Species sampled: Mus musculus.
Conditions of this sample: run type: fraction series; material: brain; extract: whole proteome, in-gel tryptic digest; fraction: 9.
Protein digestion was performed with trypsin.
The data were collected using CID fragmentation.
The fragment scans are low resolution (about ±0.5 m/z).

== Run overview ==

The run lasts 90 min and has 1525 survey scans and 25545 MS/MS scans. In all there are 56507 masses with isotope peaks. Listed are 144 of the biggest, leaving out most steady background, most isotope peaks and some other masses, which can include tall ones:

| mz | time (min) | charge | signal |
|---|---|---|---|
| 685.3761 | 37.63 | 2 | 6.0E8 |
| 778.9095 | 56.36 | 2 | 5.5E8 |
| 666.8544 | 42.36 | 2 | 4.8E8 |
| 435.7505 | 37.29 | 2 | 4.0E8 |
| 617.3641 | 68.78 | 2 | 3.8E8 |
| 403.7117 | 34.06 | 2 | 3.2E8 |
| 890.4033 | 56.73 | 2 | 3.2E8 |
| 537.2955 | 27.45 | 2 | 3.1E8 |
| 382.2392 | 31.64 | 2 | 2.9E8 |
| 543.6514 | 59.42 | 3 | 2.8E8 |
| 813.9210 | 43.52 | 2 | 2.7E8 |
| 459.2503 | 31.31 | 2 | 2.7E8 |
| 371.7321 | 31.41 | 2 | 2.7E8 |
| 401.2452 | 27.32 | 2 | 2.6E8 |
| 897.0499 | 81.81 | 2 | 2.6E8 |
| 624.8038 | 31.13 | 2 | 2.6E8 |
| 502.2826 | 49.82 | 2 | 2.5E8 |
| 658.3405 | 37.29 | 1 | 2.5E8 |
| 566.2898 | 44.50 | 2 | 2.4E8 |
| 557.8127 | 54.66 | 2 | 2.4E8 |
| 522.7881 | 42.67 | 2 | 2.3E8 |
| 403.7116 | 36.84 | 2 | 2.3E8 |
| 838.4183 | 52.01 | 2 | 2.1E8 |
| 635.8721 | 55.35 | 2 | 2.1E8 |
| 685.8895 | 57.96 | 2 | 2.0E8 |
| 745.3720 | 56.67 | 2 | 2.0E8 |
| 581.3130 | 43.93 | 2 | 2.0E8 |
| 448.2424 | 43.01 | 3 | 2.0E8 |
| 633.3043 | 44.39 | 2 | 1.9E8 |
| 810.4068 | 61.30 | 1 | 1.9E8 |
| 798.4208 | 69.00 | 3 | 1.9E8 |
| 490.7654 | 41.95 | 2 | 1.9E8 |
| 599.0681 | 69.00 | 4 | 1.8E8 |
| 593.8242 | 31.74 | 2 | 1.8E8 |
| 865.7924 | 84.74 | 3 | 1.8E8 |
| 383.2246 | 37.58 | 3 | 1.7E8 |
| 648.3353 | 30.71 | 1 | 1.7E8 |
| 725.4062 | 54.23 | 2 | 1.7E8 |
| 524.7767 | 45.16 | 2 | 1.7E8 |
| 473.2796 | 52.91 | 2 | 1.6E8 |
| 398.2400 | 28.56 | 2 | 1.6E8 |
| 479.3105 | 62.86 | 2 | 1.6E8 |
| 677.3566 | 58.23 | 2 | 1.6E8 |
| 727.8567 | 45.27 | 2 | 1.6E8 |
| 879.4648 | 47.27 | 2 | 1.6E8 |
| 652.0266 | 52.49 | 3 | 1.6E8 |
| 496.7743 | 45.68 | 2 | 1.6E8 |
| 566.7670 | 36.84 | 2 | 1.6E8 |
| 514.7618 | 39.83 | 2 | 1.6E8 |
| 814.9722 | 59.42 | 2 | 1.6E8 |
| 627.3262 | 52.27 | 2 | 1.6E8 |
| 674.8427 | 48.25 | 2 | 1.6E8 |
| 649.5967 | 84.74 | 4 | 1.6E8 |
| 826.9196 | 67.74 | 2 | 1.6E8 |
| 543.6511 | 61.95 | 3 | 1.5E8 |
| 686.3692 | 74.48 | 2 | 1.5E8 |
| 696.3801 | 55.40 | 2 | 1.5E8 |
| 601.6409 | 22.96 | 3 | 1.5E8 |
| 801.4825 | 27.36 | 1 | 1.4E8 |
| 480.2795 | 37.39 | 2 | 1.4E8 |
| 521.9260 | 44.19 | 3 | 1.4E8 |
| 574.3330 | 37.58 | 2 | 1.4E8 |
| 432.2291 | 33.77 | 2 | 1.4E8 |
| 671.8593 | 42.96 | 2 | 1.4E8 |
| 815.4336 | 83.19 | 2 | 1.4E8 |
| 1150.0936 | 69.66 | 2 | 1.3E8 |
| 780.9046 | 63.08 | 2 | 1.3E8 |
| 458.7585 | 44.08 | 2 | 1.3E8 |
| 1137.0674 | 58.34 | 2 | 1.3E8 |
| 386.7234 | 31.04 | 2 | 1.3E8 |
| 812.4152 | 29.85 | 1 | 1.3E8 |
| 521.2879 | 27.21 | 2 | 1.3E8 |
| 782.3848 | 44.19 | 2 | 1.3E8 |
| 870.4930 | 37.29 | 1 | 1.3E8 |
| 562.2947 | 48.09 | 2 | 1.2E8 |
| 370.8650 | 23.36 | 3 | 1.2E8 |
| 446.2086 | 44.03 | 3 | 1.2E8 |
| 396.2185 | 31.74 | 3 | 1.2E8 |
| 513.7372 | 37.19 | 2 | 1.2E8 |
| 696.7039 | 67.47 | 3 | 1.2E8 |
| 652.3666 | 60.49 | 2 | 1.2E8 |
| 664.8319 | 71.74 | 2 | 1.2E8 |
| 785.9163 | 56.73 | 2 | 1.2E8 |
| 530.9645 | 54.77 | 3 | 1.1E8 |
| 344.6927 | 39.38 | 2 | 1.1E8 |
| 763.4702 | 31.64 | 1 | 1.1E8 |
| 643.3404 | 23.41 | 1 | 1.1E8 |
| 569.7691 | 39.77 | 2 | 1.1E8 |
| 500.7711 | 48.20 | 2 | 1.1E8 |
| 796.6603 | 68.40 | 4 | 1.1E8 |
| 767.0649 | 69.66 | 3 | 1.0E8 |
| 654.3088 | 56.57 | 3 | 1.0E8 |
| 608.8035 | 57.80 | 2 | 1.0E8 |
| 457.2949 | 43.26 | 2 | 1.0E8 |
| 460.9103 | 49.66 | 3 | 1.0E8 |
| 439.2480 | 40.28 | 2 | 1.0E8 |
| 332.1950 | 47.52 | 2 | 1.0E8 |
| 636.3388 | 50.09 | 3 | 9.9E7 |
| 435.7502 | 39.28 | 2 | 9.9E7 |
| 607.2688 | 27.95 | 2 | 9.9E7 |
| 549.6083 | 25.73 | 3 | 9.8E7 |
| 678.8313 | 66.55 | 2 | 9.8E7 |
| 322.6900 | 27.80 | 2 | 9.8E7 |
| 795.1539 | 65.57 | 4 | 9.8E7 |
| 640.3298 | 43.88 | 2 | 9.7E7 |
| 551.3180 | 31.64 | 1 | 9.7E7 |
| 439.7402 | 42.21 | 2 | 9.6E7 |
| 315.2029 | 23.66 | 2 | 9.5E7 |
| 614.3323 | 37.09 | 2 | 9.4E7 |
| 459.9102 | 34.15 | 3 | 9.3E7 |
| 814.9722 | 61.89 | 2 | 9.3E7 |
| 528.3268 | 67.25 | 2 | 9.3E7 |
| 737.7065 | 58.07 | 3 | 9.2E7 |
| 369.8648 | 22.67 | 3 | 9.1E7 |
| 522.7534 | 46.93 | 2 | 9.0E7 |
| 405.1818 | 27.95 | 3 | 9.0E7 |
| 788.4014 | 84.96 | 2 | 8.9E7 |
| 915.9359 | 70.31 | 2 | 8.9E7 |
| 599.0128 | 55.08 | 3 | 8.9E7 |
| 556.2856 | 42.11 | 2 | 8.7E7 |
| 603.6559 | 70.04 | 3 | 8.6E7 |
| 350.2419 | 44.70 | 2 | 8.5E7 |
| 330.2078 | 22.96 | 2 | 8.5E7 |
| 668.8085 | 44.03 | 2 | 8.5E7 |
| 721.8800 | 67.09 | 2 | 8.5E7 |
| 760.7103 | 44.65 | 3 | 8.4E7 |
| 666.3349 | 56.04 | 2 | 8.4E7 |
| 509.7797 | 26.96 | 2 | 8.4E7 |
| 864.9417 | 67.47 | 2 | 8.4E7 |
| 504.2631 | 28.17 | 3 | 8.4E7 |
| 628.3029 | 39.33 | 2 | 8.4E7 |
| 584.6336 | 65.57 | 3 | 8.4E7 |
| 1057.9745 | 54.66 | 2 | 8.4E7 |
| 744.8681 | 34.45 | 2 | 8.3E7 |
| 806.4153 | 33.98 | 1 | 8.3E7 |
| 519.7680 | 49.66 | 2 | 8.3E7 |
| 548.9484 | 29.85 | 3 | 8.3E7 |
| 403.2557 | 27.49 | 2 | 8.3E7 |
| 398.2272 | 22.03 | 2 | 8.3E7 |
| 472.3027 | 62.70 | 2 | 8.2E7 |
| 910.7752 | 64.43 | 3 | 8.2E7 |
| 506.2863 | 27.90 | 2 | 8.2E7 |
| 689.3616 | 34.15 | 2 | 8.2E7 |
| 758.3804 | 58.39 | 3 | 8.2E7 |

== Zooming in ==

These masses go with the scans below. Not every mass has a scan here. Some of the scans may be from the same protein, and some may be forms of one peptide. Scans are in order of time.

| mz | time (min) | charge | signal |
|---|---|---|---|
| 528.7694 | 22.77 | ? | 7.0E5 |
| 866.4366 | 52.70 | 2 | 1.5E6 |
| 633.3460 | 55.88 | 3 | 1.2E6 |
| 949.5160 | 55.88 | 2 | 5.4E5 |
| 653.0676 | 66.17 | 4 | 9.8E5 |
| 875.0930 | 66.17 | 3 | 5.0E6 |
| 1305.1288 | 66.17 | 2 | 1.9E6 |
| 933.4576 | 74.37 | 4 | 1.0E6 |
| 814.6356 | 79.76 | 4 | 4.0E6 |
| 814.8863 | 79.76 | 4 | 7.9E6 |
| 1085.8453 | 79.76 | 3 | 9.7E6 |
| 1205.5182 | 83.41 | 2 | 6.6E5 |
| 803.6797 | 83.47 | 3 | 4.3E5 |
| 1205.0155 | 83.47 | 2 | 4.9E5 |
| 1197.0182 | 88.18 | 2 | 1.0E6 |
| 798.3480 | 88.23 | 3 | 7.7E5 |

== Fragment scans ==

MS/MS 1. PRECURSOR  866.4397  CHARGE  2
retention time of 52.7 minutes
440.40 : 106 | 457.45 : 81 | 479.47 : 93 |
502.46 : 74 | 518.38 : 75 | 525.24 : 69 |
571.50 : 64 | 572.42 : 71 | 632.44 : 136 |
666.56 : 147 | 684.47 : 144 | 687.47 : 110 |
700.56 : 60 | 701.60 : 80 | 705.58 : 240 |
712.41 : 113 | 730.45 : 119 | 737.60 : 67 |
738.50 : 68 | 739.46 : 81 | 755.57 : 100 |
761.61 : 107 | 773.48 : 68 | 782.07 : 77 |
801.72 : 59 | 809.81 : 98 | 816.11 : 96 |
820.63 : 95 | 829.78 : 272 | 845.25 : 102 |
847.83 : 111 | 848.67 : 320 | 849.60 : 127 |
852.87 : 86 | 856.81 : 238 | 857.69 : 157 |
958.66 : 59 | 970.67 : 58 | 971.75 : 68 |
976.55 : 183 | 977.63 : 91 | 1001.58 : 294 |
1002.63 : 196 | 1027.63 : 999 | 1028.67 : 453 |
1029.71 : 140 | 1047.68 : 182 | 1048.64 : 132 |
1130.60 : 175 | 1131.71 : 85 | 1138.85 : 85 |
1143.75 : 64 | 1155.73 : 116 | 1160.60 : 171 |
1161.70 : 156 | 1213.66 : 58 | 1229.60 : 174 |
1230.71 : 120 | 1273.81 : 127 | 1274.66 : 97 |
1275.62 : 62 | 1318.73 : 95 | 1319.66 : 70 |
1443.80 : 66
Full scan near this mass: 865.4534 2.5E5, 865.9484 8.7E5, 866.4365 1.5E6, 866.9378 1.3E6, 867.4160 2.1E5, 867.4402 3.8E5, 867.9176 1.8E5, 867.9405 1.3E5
Assignments: {"y4": 518.38, "y5 +N": 632.44, "y8 +NTE": 976.55, "y9 +A": 1047.68, "y10 +L": 1160.60, "y11 +I": 1273.81, "b5": 571.50, "b6 +L": 684.47, "b7 +A": 755.57, "b9 +NT": 970.67, "b11 +EN": 1213.66, "b13 +TE": 1443.80, "y8-18": 958.66, "y10-17": 1143.75, "b7-18": 737.60, "b7-17": 738.50, "y8 iso1": 977.63, "y9 iso1": 1048.64, "y10 iso1": 1161.70, "y11 iso1": 1274.66}
Best hit: NETIILANTENTELR via the M+1 peak, 0.80 or NETIILAN[Deamidated]TENTELR, 0.05 or anything else, 0.15
Either deamidation, or the instrument picked a heavier isotope.
Protein: Twinfilin-1 (Twf1, Q91YR1)

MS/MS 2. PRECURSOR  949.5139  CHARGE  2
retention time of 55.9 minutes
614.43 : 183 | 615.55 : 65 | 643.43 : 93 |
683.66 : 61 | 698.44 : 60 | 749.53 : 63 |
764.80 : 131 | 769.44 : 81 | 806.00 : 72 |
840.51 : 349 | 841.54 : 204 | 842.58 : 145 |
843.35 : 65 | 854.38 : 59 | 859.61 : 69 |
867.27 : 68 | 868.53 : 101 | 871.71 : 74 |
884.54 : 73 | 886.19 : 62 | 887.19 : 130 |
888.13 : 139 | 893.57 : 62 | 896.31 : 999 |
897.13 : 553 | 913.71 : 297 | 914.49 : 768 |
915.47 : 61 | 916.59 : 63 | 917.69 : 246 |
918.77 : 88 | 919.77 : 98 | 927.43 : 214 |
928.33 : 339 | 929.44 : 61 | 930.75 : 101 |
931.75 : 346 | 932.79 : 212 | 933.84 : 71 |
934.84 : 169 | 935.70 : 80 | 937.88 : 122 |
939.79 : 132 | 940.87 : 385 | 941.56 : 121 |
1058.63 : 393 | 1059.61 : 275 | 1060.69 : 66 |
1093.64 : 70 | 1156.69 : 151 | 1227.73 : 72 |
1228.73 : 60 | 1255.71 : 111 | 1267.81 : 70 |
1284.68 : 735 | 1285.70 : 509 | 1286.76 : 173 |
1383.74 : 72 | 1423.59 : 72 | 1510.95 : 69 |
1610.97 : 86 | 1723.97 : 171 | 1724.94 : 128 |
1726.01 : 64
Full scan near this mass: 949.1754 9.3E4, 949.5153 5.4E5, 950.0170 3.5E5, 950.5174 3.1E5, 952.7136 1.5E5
Assignments: {"y5": 643.43, "y9": 1058.63, "y11 +PE": 1284.68, "y13^2 +SR": 764.80, "y15^2 +IW": 914.49, "b5": 614.43, "b7 +PE": 840.51, "b8 +S": 927.43, "b10 +TQ": 1156.69, "b11 +V": 1255.71, "b12 +Q": 1383.74, "b13^2 +N": 749.53, "b14 +I": 1610.97, "b14^2": 806.00, "b15 +L": 1723.97, "y11-17": 1267.81, "y13-17": 1510.95, "a11": 1227.73, "precursor-18^2": 940.87, "b5 iso1": 615.55, "b7 iso1": 841.54, "y9 iso1": 1059.61, "y11 iso1": 1285.70, "b15 iso1": 1724.94}
Best hit: AIWSRPESTQVQNILR, 0.99
Protein: Geranylgeranyl pyrophosphate synthase (Ggps1, Q9WTN0)

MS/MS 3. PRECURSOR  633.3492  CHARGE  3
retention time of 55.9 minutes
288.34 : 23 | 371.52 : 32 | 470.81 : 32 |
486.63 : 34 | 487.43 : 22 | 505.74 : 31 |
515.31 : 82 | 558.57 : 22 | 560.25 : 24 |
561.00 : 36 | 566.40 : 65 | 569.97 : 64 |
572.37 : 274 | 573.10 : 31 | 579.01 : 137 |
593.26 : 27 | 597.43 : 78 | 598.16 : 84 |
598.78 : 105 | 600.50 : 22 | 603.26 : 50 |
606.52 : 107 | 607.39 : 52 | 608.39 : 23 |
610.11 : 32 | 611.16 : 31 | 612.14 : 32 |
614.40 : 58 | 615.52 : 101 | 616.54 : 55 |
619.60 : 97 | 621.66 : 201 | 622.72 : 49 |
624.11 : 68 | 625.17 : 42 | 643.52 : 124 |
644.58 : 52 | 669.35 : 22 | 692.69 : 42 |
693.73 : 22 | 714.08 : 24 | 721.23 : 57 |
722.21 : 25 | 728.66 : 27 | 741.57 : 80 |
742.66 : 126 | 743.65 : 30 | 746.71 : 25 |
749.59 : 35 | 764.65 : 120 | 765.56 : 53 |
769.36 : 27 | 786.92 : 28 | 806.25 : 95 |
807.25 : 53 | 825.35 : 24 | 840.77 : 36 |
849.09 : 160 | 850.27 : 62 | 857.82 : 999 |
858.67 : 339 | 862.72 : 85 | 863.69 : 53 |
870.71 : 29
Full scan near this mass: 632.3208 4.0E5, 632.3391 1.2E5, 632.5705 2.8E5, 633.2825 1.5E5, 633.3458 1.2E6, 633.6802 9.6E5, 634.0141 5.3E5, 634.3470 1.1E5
Same neutral mass as scan 2, at another charge and at about the same time. The peaks in common include scan 2's b5, b14^2, y5 and y13^2.
Assignments: {"y2 +LR": 288.34, "y4 +NI": 515.31, "y5 +Q": 643.52, "y6 +V": 742.66, "y7 +Q": 870.71, "y13^2": 764.65, "y14^2 +W": 857.82, "y14^3": 572.37, "b5": 614.40, "b10^2": 579.01, "b14^2": 806.25, "b15^2 +L": 862.72, "b11-18^2": 619.60, "y5 iso1": 644.58, "y6 iso1": 743.65}
Best hit: AIWSRPESTQVQNILR, 0.99
Protein: Geranylgeranyl pyrophosphate synthase (Ggps1, Q9WTN0)

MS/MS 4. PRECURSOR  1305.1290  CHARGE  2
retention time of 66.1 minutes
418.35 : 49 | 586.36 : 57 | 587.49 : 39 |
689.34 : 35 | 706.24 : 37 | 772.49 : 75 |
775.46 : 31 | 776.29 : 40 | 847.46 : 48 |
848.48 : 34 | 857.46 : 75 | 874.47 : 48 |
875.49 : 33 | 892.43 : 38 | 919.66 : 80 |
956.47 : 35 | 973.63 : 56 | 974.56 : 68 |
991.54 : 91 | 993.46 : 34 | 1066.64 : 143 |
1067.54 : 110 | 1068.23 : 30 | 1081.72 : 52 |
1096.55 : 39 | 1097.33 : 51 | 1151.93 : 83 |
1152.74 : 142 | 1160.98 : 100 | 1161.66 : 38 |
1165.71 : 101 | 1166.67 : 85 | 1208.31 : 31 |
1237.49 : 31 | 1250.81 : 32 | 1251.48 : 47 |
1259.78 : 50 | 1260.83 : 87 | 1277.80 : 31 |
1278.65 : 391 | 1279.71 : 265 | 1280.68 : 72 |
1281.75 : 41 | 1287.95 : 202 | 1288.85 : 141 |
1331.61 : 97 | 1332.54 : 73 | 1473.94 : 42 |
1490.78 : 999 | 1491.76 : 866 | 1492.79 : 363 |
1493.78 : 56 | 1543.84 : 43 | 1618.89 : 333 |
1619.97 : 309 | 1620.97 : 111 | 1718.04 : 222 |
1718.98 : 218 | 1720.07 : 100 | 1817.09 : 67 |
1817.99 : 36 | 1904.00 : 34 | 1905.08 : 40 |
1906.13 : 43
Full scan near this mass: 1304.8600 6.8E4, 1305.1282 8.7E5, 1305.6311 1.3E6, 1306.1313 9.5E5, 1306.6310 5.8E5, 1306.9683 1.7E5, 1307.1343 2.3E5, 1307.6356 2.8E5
Assignments: {"y5": 586.36, "y7 +GE": 772.49, "y8 +F": 919.66, "y9 +F": 1066.64, "y10 +V": 1165.71, "y11 +I": 1278.65, "y13 +PD": 1490.78, "y14 +K": 1618.89, "y15 +V": 1718.04, "y16 +V": 1817.09, "y17 +S": 1904.00, "y20^2 +QC[Carbamidomethyl]Q": 1160.98, "b3 +C[Carbamidomethyl]EQ": 418.35, "b5 +C[Carbamidomethyl]Q": 706.24, "b7 +SV": 892.43, "b8 +V": 991.54, "b11 +KPD": 1331.61, "b13 +IV": 1543.84, "y11-18": 1260.83, "y13-17": 1473.94, "y20-18^2": 1151.93, "b5-17": 689.34, "b6-18": 775.46, "b6-17": 776.29, "b7-18": 874.47, "b8-18": 973.63, "b8-17": 974.56, "y9 iso1": 1067.54, "y10 iso1": 1166.67, "y11 iso1": 1279.71, "b11 iso1": 1332.54, "y13 iso1": 1491.76, "y14 iso1": 1619.97, "y15 iso1": 1718.98, "y16 iso1": 1817.99, "y17 iso1": 1905.08}
Best hit: C[Carbamidomethyl]EQC[Carbamidomethyl]QSVVKPDIVFFGENLPSR, 0.99
Protein: NAD-dependent protein deacetylase sirtuin-2 (Sirt2, Q8VDQ8)

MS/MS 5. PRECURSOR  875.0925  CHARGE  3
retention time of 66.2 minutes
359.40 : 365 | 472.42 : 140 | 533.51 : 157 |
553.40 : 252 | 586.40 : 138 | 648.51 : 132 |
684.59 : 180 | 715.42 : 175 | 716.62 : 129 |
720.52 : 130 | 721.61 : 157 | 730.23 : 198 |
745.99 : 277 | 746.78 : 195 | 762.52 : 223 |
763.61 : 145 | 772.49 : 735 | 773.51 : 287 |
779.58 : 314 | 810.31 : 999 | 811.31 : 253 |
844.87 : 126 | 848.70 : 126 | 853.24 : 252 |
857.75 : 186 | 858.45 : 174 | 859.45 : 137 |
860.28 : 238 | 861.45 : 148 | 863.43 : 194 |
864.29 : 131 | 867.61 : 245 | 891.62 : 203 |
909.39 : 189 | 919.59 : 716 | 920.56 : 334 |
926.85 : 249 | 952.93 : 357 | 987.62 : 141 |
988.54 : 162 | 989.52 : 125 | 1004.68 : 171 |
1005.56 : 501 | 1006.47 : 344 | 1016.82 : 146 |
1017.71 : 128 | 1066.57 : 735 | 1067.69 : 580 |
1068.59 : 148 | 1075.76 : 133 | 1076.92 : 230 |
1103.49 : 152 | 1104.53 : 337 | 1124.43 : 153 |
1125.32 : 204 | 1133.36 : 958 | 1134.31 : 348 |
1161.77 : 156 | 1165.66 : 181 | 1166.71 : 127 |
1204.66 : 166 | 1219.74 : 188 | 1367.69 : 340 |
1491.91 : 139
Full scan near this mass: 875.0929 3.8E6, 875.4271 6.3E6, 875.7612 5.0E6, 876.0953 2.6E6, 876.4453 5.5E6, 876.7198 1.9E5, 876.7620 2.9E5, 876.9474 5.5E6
Against scan 4, the neutral mass is about 14.01 Da heavier. Recurring here: scan 4's y5, y7, y8, y9 and y10. Shifted by that mass: scan 4's b5 to 720.52, b8 to 1005.56.
Assignments: {"y3 +PSR": 359.40, "y4 +L": 472.42, "y5 +N": 586.40, "y6 +E": 715.42, "y7 +G": 772.49, "y8 +F": 919.59, "y9 +F": 1066.57, "y10 +V": 1165.66, "y13^2 +PDI": 745.99, "y14^2 +K": 810.31, "y16^2 +VV": 909.39, "y17^2 +S": 952.93, "y18^2 +Q": 1016.82, "b5": 720.52, "b8 +SVV": 1005.56, "b12^2": 730.23, "b13^2 +V": 779.58, "b14^2 +F": 853.24, "b15^2 +F": 926.85, "b18^2 +GEN": 1076.92, "b19^2 +L": 1133.36, "b8-17": 988.54, "y7 iso1": 773.51, "y8 iso1": 920.56, "b8-17 iso1": 989.52, "b8 iso1": 1006.47, "y9 iso1": 1067.69, "y10 iso1": 1166.71}
Best hit: C[Carbamidomethyl]EQC[Propionamide]QSVVKPDIVFFGENLPSR, 0.70 or anything else, 0.30
Protein: NAD-dependent protein deacetylase sirtuin-2 (Sirt2, Q8VDQ8), if the peptide is right

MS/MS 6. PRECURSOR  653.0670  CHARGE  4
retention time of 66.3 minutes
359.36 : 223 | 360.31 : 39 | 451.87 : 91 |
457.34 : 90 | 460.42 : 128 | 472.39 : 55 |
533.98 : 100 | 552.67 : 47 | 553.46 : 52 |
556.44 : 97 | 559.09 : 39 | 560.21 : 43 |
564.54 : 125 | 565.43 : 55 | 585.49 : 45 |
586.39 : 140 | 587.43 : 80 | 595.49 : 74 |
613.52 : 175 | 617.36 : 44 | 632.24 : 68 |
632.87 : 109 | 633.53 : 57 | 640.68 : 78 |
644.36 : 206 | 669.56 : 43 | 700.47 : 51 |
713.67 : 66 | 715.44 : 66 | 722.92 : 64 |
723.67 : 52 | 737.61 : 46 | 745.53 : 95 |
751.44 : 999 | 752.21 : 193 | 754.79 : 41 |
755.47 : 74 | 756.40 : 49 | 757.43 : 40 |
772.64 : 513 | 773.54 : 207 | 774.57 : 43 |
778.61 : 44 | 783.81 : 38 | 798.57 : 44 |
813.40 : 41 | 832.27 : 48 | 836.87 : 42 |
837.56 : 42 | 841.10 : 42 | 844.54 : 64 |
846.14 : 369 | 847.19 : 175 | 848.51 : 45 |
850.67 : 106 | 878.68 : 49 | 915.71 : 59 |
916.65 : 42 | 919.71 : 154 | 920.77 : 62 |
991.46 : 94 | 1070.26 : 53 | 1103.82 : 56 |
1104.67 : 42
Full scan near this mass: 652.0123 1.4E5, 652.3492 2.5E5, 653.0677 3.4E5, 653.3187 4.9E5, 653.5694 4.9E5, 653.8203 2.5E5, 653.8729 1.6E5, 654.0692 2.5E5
Assignments: {"y3 +PSR": 359.36, "y4 +L": 472.39, "y5 +N": 586.39, "y6 +E": 715.44, "y8^2 +FG": 460.42, "y9^2 +F": 533.98, "b8": 991.46, "b12^2": 722.92, "b14^2 +VF": 846.14, "y15-18^2": 850.67, "y7 or b13^2": 772.64, "y8 or b15^2": 919.71, "y3 iso1": 360.31}
Best hit: C[Carbamidomethyl]EQC[Carbamidomethyl]QSVVKPDIVFFGENLPSR, 0.90
Protein: NAD-dependent protein deacetylase sirtuin-2 (Sirt2, Q8VDQ8)

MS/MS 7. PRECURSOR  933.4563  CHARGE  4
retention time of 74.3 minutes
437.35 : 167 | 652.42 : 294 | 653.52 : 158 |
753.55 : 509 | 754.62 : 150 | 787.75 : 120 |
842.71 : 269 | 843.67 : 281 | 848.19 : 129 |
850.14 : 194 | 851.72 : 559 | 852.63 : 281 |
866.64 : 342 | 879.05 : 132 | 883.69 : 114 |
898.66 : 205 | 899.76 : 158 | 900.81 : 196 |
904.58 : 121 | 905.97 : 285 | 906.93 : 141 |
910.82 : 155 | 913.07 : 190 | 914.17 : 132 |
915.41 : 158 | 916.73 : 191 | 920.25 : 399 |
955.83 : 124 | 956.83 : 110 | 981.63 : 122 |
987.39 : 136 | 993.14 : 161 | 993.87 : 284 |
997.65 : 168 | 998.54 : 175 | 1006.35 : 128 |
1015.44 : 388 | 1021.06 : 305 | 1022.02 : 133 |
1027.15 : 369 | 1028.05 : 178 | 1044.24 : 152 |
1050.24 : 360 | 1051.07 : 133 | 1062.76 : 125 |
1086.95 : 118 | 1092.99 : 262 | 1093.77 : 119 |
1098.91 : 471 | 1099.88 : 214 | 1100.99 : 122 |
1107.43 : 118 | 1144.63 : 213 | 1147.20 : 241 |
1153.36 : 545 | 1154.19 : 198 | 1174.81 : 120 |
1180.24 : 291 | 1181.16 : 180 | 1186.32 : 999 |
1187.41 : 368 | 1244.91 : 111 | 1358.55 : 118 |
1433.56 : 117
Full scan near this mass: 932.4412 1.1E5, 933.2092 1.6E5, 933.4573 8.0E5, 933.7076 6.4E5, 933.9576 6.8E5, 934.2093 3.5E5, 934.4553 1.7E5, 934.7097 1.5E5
Assignments: {"y3 +YVR": 437.35, "y5 +SQ": 652.42, "y6 +T": 753.55, "y7 +L": 866.64, "y8 +M": 997.65, "y17^2": 1015.44, "b17^2": 900.81, "b19^2 +LW": 1050.24, "b26^2": 1433.56, "b27^3 +L": 993.87, "b31^3": 1153.36, "b32^3 +V": 1186.32, "y9 or b20-18^2": 1098.91, "y5 iso1": 653.52, "y6 iso1": 754.62}
Best hit: EHSLIKPYQ[Deamidated]GVGSSSMPLWDFQGSTMLTSQYVR, 0.35 or EHSLIKPYQGVGSSSMPLWDFQGSTMLTSQYVR via the M+1 peak, 0.35 or EHSLIKPYQGVGSSSMPLWDFQ[Deamidated]GSTMLTSQYVR, 0.10 or anything else, 0.20
Protein: Vesicular integral-membrane protein VIP36 (Lman2, Q9DBH5), if the peptide is right

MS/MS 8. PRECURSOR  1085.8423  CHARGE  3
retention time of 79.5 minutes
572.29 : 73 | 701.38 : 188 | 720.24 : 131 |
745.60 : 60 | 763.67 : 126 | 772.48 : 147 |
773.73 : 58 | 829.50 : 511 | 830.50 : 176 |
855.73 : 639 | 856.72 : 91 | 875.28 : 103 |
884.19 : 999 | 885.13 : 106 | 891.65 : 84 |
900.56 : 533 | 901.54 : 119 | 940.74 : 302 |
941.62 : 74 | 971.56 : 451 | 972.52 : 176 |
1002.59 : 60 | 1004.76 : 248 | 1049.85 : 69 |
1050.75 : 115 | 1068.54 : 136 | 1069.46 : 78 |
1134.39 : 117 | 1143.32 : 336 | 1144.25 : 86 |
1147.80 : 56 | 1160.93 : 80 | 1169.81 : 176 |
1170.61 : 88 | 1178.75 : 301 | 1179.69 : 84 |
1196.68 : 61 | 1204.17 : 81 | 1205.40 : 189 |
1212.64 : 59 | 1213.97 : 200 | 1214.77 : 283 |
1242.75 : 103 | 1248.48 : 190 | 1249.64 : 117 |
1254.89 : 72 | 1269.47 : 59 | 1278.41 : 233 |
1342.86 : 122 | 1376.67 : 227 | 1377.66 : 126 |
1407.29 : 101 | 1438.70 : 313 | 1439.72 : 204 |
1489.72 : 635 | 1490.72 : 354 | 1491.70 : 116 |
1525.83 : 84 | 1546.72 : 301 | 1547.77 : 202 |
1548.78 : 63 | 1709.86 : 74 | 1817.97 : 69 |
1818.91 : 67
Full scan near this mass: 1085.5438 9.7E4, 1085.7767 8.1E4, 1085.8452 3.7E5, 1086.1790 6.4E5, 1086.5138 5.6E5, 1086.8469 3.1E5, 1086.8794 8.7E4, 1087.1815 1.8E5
Assignments: {"y6": 572.29, "y7 +E": 701.38, "y8 +A": 772.48, "y9 +G": 829.50, "y10 +A": 900.56, "y11 +A": 971.56, "y13 +QL": 1212.64, "y15 +PE": 1438.70, "y16 +S": 1525.83, "y16^2": 763.67, "y18 +PS": 1709.86, "y18^2": 855.73, "y19^2 +G": 884.19, "y20^2 +L": 940.74, "y21^2 +Q": 1004.76, "y25^2": 1254.89, "b11": 1248.48, "b12 +Q": 1376.67, "b13 +L": 1489.72, "b13^2": 745.60, "b14 +G": 1546.72, "b17 +PSS": 1817.97, "b21^2": 1143.32, "b22^2 +A": 1178.75, "b23^2 +A": 1213.97, "b24^2 +G": 1242.75, "b25^2 +A": 1278.41, "b26^2 +E": 1342.86, "b27^2 +E": 1407.29, "b22-18^2": 1169.81, "y9 iso1": 830.50, "y10 iso1": 901.54, "y11 iso1": 972.52, "b11 iso1": 1249.64, "b12 iso1": 1377.66, "y15 iso1": 1439.72, "b13 iso1": 1490.72, "b14 iso1": 1547.77, "b17 iso1": 1818.91}
Best hit: DSLGDFIEHYAQLGPSSPEQLAAGAEEGGGPR, 0.90
Protein: Transcriptional regulator protein Pur-beta (Purb, O35295)

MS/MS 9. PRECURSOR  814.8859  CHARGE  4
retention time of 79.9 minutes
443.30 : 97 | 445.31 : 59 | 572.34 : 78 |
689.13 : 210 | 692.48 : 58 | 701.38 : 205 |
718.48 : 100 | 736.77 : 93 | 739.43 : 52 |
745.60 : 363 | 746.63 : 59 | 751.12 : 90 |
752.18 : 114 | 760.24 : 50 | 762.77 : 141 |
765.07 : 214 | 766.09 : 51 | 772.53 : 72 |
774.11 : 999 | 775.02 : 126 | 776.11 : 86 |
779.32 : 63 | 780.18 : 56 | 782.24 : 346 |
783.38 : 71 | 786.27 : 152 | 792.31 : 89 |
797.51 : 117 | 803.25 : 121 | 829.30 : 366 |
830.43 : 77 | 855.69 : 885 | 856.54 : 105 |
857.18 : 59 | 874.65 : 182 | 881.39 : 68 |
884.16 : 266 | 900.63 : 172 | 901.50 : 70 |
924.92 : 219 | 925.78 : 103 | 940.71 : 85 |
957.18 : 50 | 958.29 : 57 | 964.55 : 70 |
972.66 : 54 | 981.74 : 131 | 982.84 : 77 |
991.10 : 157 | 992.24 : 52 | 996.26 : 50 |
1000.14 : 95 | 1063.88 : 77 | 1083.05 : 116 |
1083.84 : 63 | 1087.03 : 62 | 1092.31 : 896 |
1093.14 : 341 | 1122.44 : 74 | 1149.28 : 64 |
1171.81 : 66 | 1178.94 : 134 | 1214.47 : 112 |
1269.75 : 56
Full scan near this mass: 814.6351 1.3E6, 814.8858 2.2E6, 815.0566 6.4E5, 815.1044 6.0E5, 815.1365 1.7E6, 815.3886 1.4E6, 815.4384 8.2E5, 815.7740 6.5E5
Assignments: {"y5": 443.30, "y6 +E": 572.34, "y7 +E": 701.38, "y8 +A": 772.53, "y9 +G": 829.30, "y18^2": 855.69, "y19^2 +G": 884.16, "y20^2 +L": 940.71, "y26^3": 874.65, "b12^2": 689.13, "b13^2 +L": 745.60, "b14^2 +G": 774.11, "b18^2": 958.29, "b22^2": 1178.94, "b23^2 +A": 1214.47, "y10 or b17-18^2": 900.63, "y9 iso1": 830.43}
Best hit: DSLGDFIEHYAQLGPSSPEQLAAGAEEGGGPR via the M+1 peak, 0.45 or DSLGDFIEHYAQ[Deamidated]LGPSSPEQLAAGAEEGGGPR, 0.20 or DSLGDFIEHYAQLGPSSPEQ[Deamidated]LAAGAEEGGGPR, 0.20 or anything else, 0.15
Protein: Transcriptional regulator protein Pur-beta (Purb, O35295)

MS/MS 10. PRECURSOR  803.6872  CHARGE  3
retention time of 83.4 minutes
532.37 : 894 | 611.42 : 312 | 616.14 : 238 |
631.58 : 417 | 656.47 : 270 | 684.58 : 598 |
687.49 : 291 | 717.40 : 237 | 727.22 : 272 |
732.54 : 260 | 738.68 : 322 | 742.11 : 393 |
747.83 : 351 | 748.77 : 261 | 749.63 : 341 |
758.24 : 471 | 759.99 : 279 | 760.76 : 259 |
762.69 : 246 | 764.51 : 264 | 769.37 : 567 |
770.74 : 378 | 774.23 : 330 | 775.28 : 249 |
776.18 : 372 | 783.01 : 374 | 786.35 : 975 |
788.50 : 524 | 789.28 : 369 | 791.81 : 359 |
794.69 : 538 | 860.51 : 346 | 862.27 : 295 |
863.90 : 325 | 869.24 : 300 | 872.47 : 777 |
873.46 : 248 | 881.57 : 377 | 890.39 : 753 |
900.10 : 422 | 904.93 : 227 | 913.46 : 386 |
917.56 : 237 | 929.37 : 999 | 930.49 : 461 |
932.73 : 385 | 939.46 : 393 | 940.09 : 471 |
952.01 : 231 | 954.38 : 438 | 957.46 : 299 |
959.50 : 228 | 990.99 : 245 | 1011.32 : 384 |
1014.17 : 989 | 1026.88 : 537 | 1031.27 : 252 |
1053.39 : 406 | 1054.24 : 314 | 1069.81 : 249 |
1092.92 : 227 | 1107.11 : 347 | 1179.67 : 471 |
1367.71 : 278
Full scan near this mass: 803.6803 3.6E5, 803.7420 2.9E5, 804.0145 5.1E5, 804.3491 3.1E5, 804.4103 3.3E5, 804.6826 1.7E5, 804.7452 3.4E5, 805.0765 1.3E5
Assignments: {"y5": 611.42, "y6 +M[Oxidation]": 758.24, "y8 +GG": 872.47, "y9 +G": 929.37, "y12^2 +MGL": 616.14, "y18^2": 954.38, "y19^2 +D": 1011.32, "b8": 860.51, "b9 +G": 917.56, "b11 +MM": 1179.67, "b13 +MG": 1367.71, "b13^2": 684.58, "b15^2 +LG": 769.37, "b18^2 +GGM[Oxidation]": 900.10, "b19^2 +D": 957.46, "b20^2 +F": 1031.27, "y8 iso1": 873.46, "y9 iso1": 930.49}
Best hit: TGQTDPFLGMMMGLGGGM[Oxidation]DFDSK, 0.85 or anything else, 0.15
Protein: NAD-dependent protein deacetylase sirtuin-2 (Sirt2, Q8VDQ8)

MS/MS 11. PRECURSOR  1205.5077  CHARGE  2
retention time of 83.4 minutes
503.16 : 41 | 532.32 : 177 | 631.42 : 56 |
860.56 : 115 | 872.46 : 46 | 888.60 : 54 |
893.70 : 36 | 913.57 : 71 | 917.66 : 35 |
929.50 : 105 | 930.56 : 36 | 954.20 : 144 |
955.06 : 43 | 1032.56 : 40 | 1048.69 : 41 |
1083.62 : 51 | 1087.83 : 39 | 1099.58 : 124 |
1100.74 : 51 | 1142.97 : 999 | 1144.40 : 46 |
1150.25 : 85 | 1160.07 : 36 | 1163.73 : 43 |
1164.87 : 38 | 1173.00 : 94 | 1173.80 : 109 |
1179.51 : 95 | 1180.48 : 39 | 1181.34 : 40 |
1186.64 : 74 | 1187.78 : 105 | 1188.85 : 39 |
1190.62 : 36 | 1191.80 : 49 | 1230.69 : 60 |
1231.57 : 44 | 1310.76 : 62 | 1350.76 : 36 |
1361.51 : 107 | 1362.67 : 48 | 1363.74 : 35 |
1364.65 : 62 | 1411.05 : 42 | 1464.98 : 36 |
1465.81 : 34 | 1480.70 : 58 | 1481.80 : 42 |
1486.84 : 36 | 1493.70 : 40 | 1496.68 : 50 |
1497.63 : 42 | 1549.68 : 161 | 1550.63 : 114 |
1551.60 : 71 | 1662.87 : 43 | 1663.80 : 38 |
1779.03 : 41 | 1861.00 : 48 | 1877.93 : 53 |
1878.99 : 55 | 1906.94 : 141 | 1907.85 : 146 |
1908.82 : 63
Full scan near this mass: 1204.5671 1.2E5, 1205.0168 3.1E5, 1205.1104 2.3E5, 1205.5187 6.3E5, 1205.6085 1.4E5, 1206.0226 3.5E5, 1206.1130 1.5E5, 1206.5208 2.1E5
Assignments: {"y8": 872.46, "y9 +G": 929.50, "y11 +GL": 1099.58, "y12 +M": 1230.69, "y13 +M": 1361.51, "y15 +GM": 1549.68, "y16 +L": 1662.87, "y18 +PF": 1906.94, "y18^2": 954.20, "b5": 503.16, "b8 +PFL": 860.56, "b9 +G": 917.66, "b10 +M": 1048.69, "b11 +M": 1179.51, "b12 +M": 1310.76, "b14 +GL": 1480.70, "b13-17": 1350.76, "y9 iso1": 930.56, "y11 iso1": 1100.74, "b11 iso1": 1180.48, "y12 iso1": 1231.57, "y13 iso1": 1362.67, "b14 iso1": 1481.80, "y15 iso1": 1550.63, "y16 iso1": 1663.80, "y18 iso1": 1907.85}
Best hit: TGQTDPFLGMMMGLGGGM[Oxidation]DFDSK via the M+1 peak, 0.90
Protein: NAD-dependent protein deacetylase sirtuin-2 (Sirt2, Q8VDQ8)

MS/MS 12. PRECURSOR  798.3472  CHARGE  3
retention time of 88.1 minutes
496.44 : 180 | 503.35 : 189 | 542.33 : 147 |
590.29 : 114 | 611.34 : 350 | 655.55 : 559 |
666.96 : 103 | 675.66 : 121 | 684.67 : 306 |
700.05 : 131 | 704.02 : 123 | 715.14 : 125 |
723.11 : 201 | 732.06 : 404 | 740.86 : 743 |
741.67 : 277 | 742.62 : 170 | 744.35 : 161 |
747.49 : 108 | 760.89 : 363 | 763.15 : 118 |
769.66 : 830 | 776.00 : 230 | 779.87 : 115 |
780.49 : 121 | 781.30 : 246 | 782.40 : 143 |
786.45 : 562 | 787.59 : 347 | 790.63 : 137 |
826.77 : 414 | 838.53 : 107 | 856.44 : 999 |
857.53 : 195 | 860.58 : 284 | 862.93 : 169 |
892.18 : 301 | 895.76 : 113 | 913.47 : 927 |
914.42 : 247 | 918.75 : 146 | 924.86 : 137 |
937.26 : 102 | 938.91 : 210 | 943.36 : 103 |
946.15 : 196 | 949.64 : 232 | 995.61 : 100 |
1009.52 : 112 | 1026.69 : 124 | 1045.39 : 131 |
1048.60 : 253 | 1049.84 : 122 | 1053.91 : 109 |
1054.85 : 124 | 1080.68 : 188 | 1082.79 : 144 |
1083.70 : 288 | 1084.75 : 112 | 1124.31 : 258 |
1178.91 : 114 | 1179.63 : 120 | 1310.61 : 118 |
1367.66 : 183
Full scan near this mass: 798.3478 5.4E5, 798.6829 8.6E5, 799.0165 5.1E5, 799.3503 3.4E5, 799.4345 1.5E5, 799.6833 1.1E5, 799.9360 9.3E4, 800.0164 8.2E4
Against scan 10, this peptide measures about 16.02 Da lighter. Shared peaks include scan 10's b8, b11, b13, b13^2, b15^2 and y5. Moved by the same mass, divided by the ion's charge: scan 10's b18^2 to 892.18, b19^2 to 949.64, y8 to 856.44, y9 to 913.47, y18^2 to 946.15.
Assignments: {"y4": 496.44, "y5 +D": 611.34, "y8 +GGM": 856.44, "y9 +G": 913.47, "y10 +L": 1026.69, "y11 +G": 1083.70, "y11^2": 542.33, "y18^2": 946.15, "b5": 503.35, "b7 +PF": 747.49, "b8 +L": 860.58, "b10 +GM": 1048.60, "b11 +M": 1179.63, "b11^2": 590.29, "b12 +M": 1310.61, "b13 +G": 1367.66, "b13^2": 684.67, "b14^2 +L": 740.86, "b15^2 +G": 769.66, "b17^2 +GG": 826.77, "b18^2 +M": 892.18, "b19^2 +D": 949.64, "b21^2 +FD": 1080.68, "b22^2 +S": 1124.31, "y10-17": 1009.52, "b14-18^2": 732.06, "y8 iso1": 857.53, "y9 iso1": 914.42, "y11 iso1": 1084.75}
Best hit: TGQTDPFLGMMMGLGGGMDFDSK, 0.99
Protein: NAD-dependent protein deacetylase sirtuin-2 (Sirt2, Q8VDQ8)

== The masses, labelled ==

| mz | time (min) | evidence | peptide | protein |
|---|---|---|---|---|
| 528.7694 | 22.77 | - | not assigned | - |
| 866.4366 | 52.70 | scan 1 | NETIILANTENTELR via the M+1 peak (uncertain) | Twf1 |
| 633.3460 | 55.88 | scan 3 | AIWSRPESTQVQNILR | Ggps1 |
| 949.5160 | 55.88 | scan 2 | AIWSRPESTQVQNILR | Ggps1 |
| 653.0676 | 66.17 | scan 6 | C[Carbamidomethyl]EQC[Carbamidomethyl]QSVVKPDIVFFGENLPSR | Sirt2 |
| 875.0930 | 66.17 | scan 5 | C[Carbamidomethyl]EQC[Propionamide]QSVVKPDIVFFGENLPSR (uncertain) | Sirt2, if the peptide is right |
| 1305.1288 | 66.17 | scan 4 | C[Carbamidomethyl]EQC[Carbamidomethyl]QSVVKPDIVFFGENLPSR | Sirt2 |
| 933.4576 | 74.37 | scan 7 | EHSLIKPYQ[Deamidated]GVGSSSMPLWDFQGSTMLTSQYVR (only a guess) | Lman2, if the peptide is right |
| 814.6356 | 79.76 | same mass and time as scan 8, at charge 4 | DSLGDFIEHYAQLGPSSPEQLAAGAEEGGGPR | Purb |
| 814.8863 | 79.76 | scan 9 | DSLGDFIEHYAQLGPSSPEQLAAGAEEGGGPR via the M+1 peak (modification uncertain) | Purb |
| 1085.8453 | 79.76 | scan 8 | DSLGDFIEHYAQLGPSSPEQLAAGAEEGGGPR | Purb |
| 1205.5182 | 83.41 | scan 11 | TGQTDPFLGMMMGLGGGM[Oxidation]DFDSK via the M+1 peak | Sirt2 |
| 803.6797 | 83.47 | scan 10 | TGQTDPFLGMMMGLGGGM[Oxidation]DFDSK | Sirt2 |
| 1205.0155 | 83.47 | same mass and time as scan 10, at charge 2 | TGQTDPFLGMMMGLGGGM[Oxidation]DFDSK | Sirt2 |
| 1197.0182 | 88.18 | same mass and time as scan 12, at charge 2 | TGQTDPFLGMMMGLGGGMDFDSK | Sirt2 |
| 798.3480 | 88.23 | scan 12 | TGQTDPFLGMMMGLGGGMDFDSK | Sirt2 |

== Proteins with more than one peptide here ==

- Scans 4, 6, 10, 11 and 12: 2 peptides of NAD-dependent protein deacetylase sirtuin-2 (Sirt2, Q8VDQ8). These scans cover residues 221-242 and 290-312 of its 389 residues. Scan 5 may belong here too.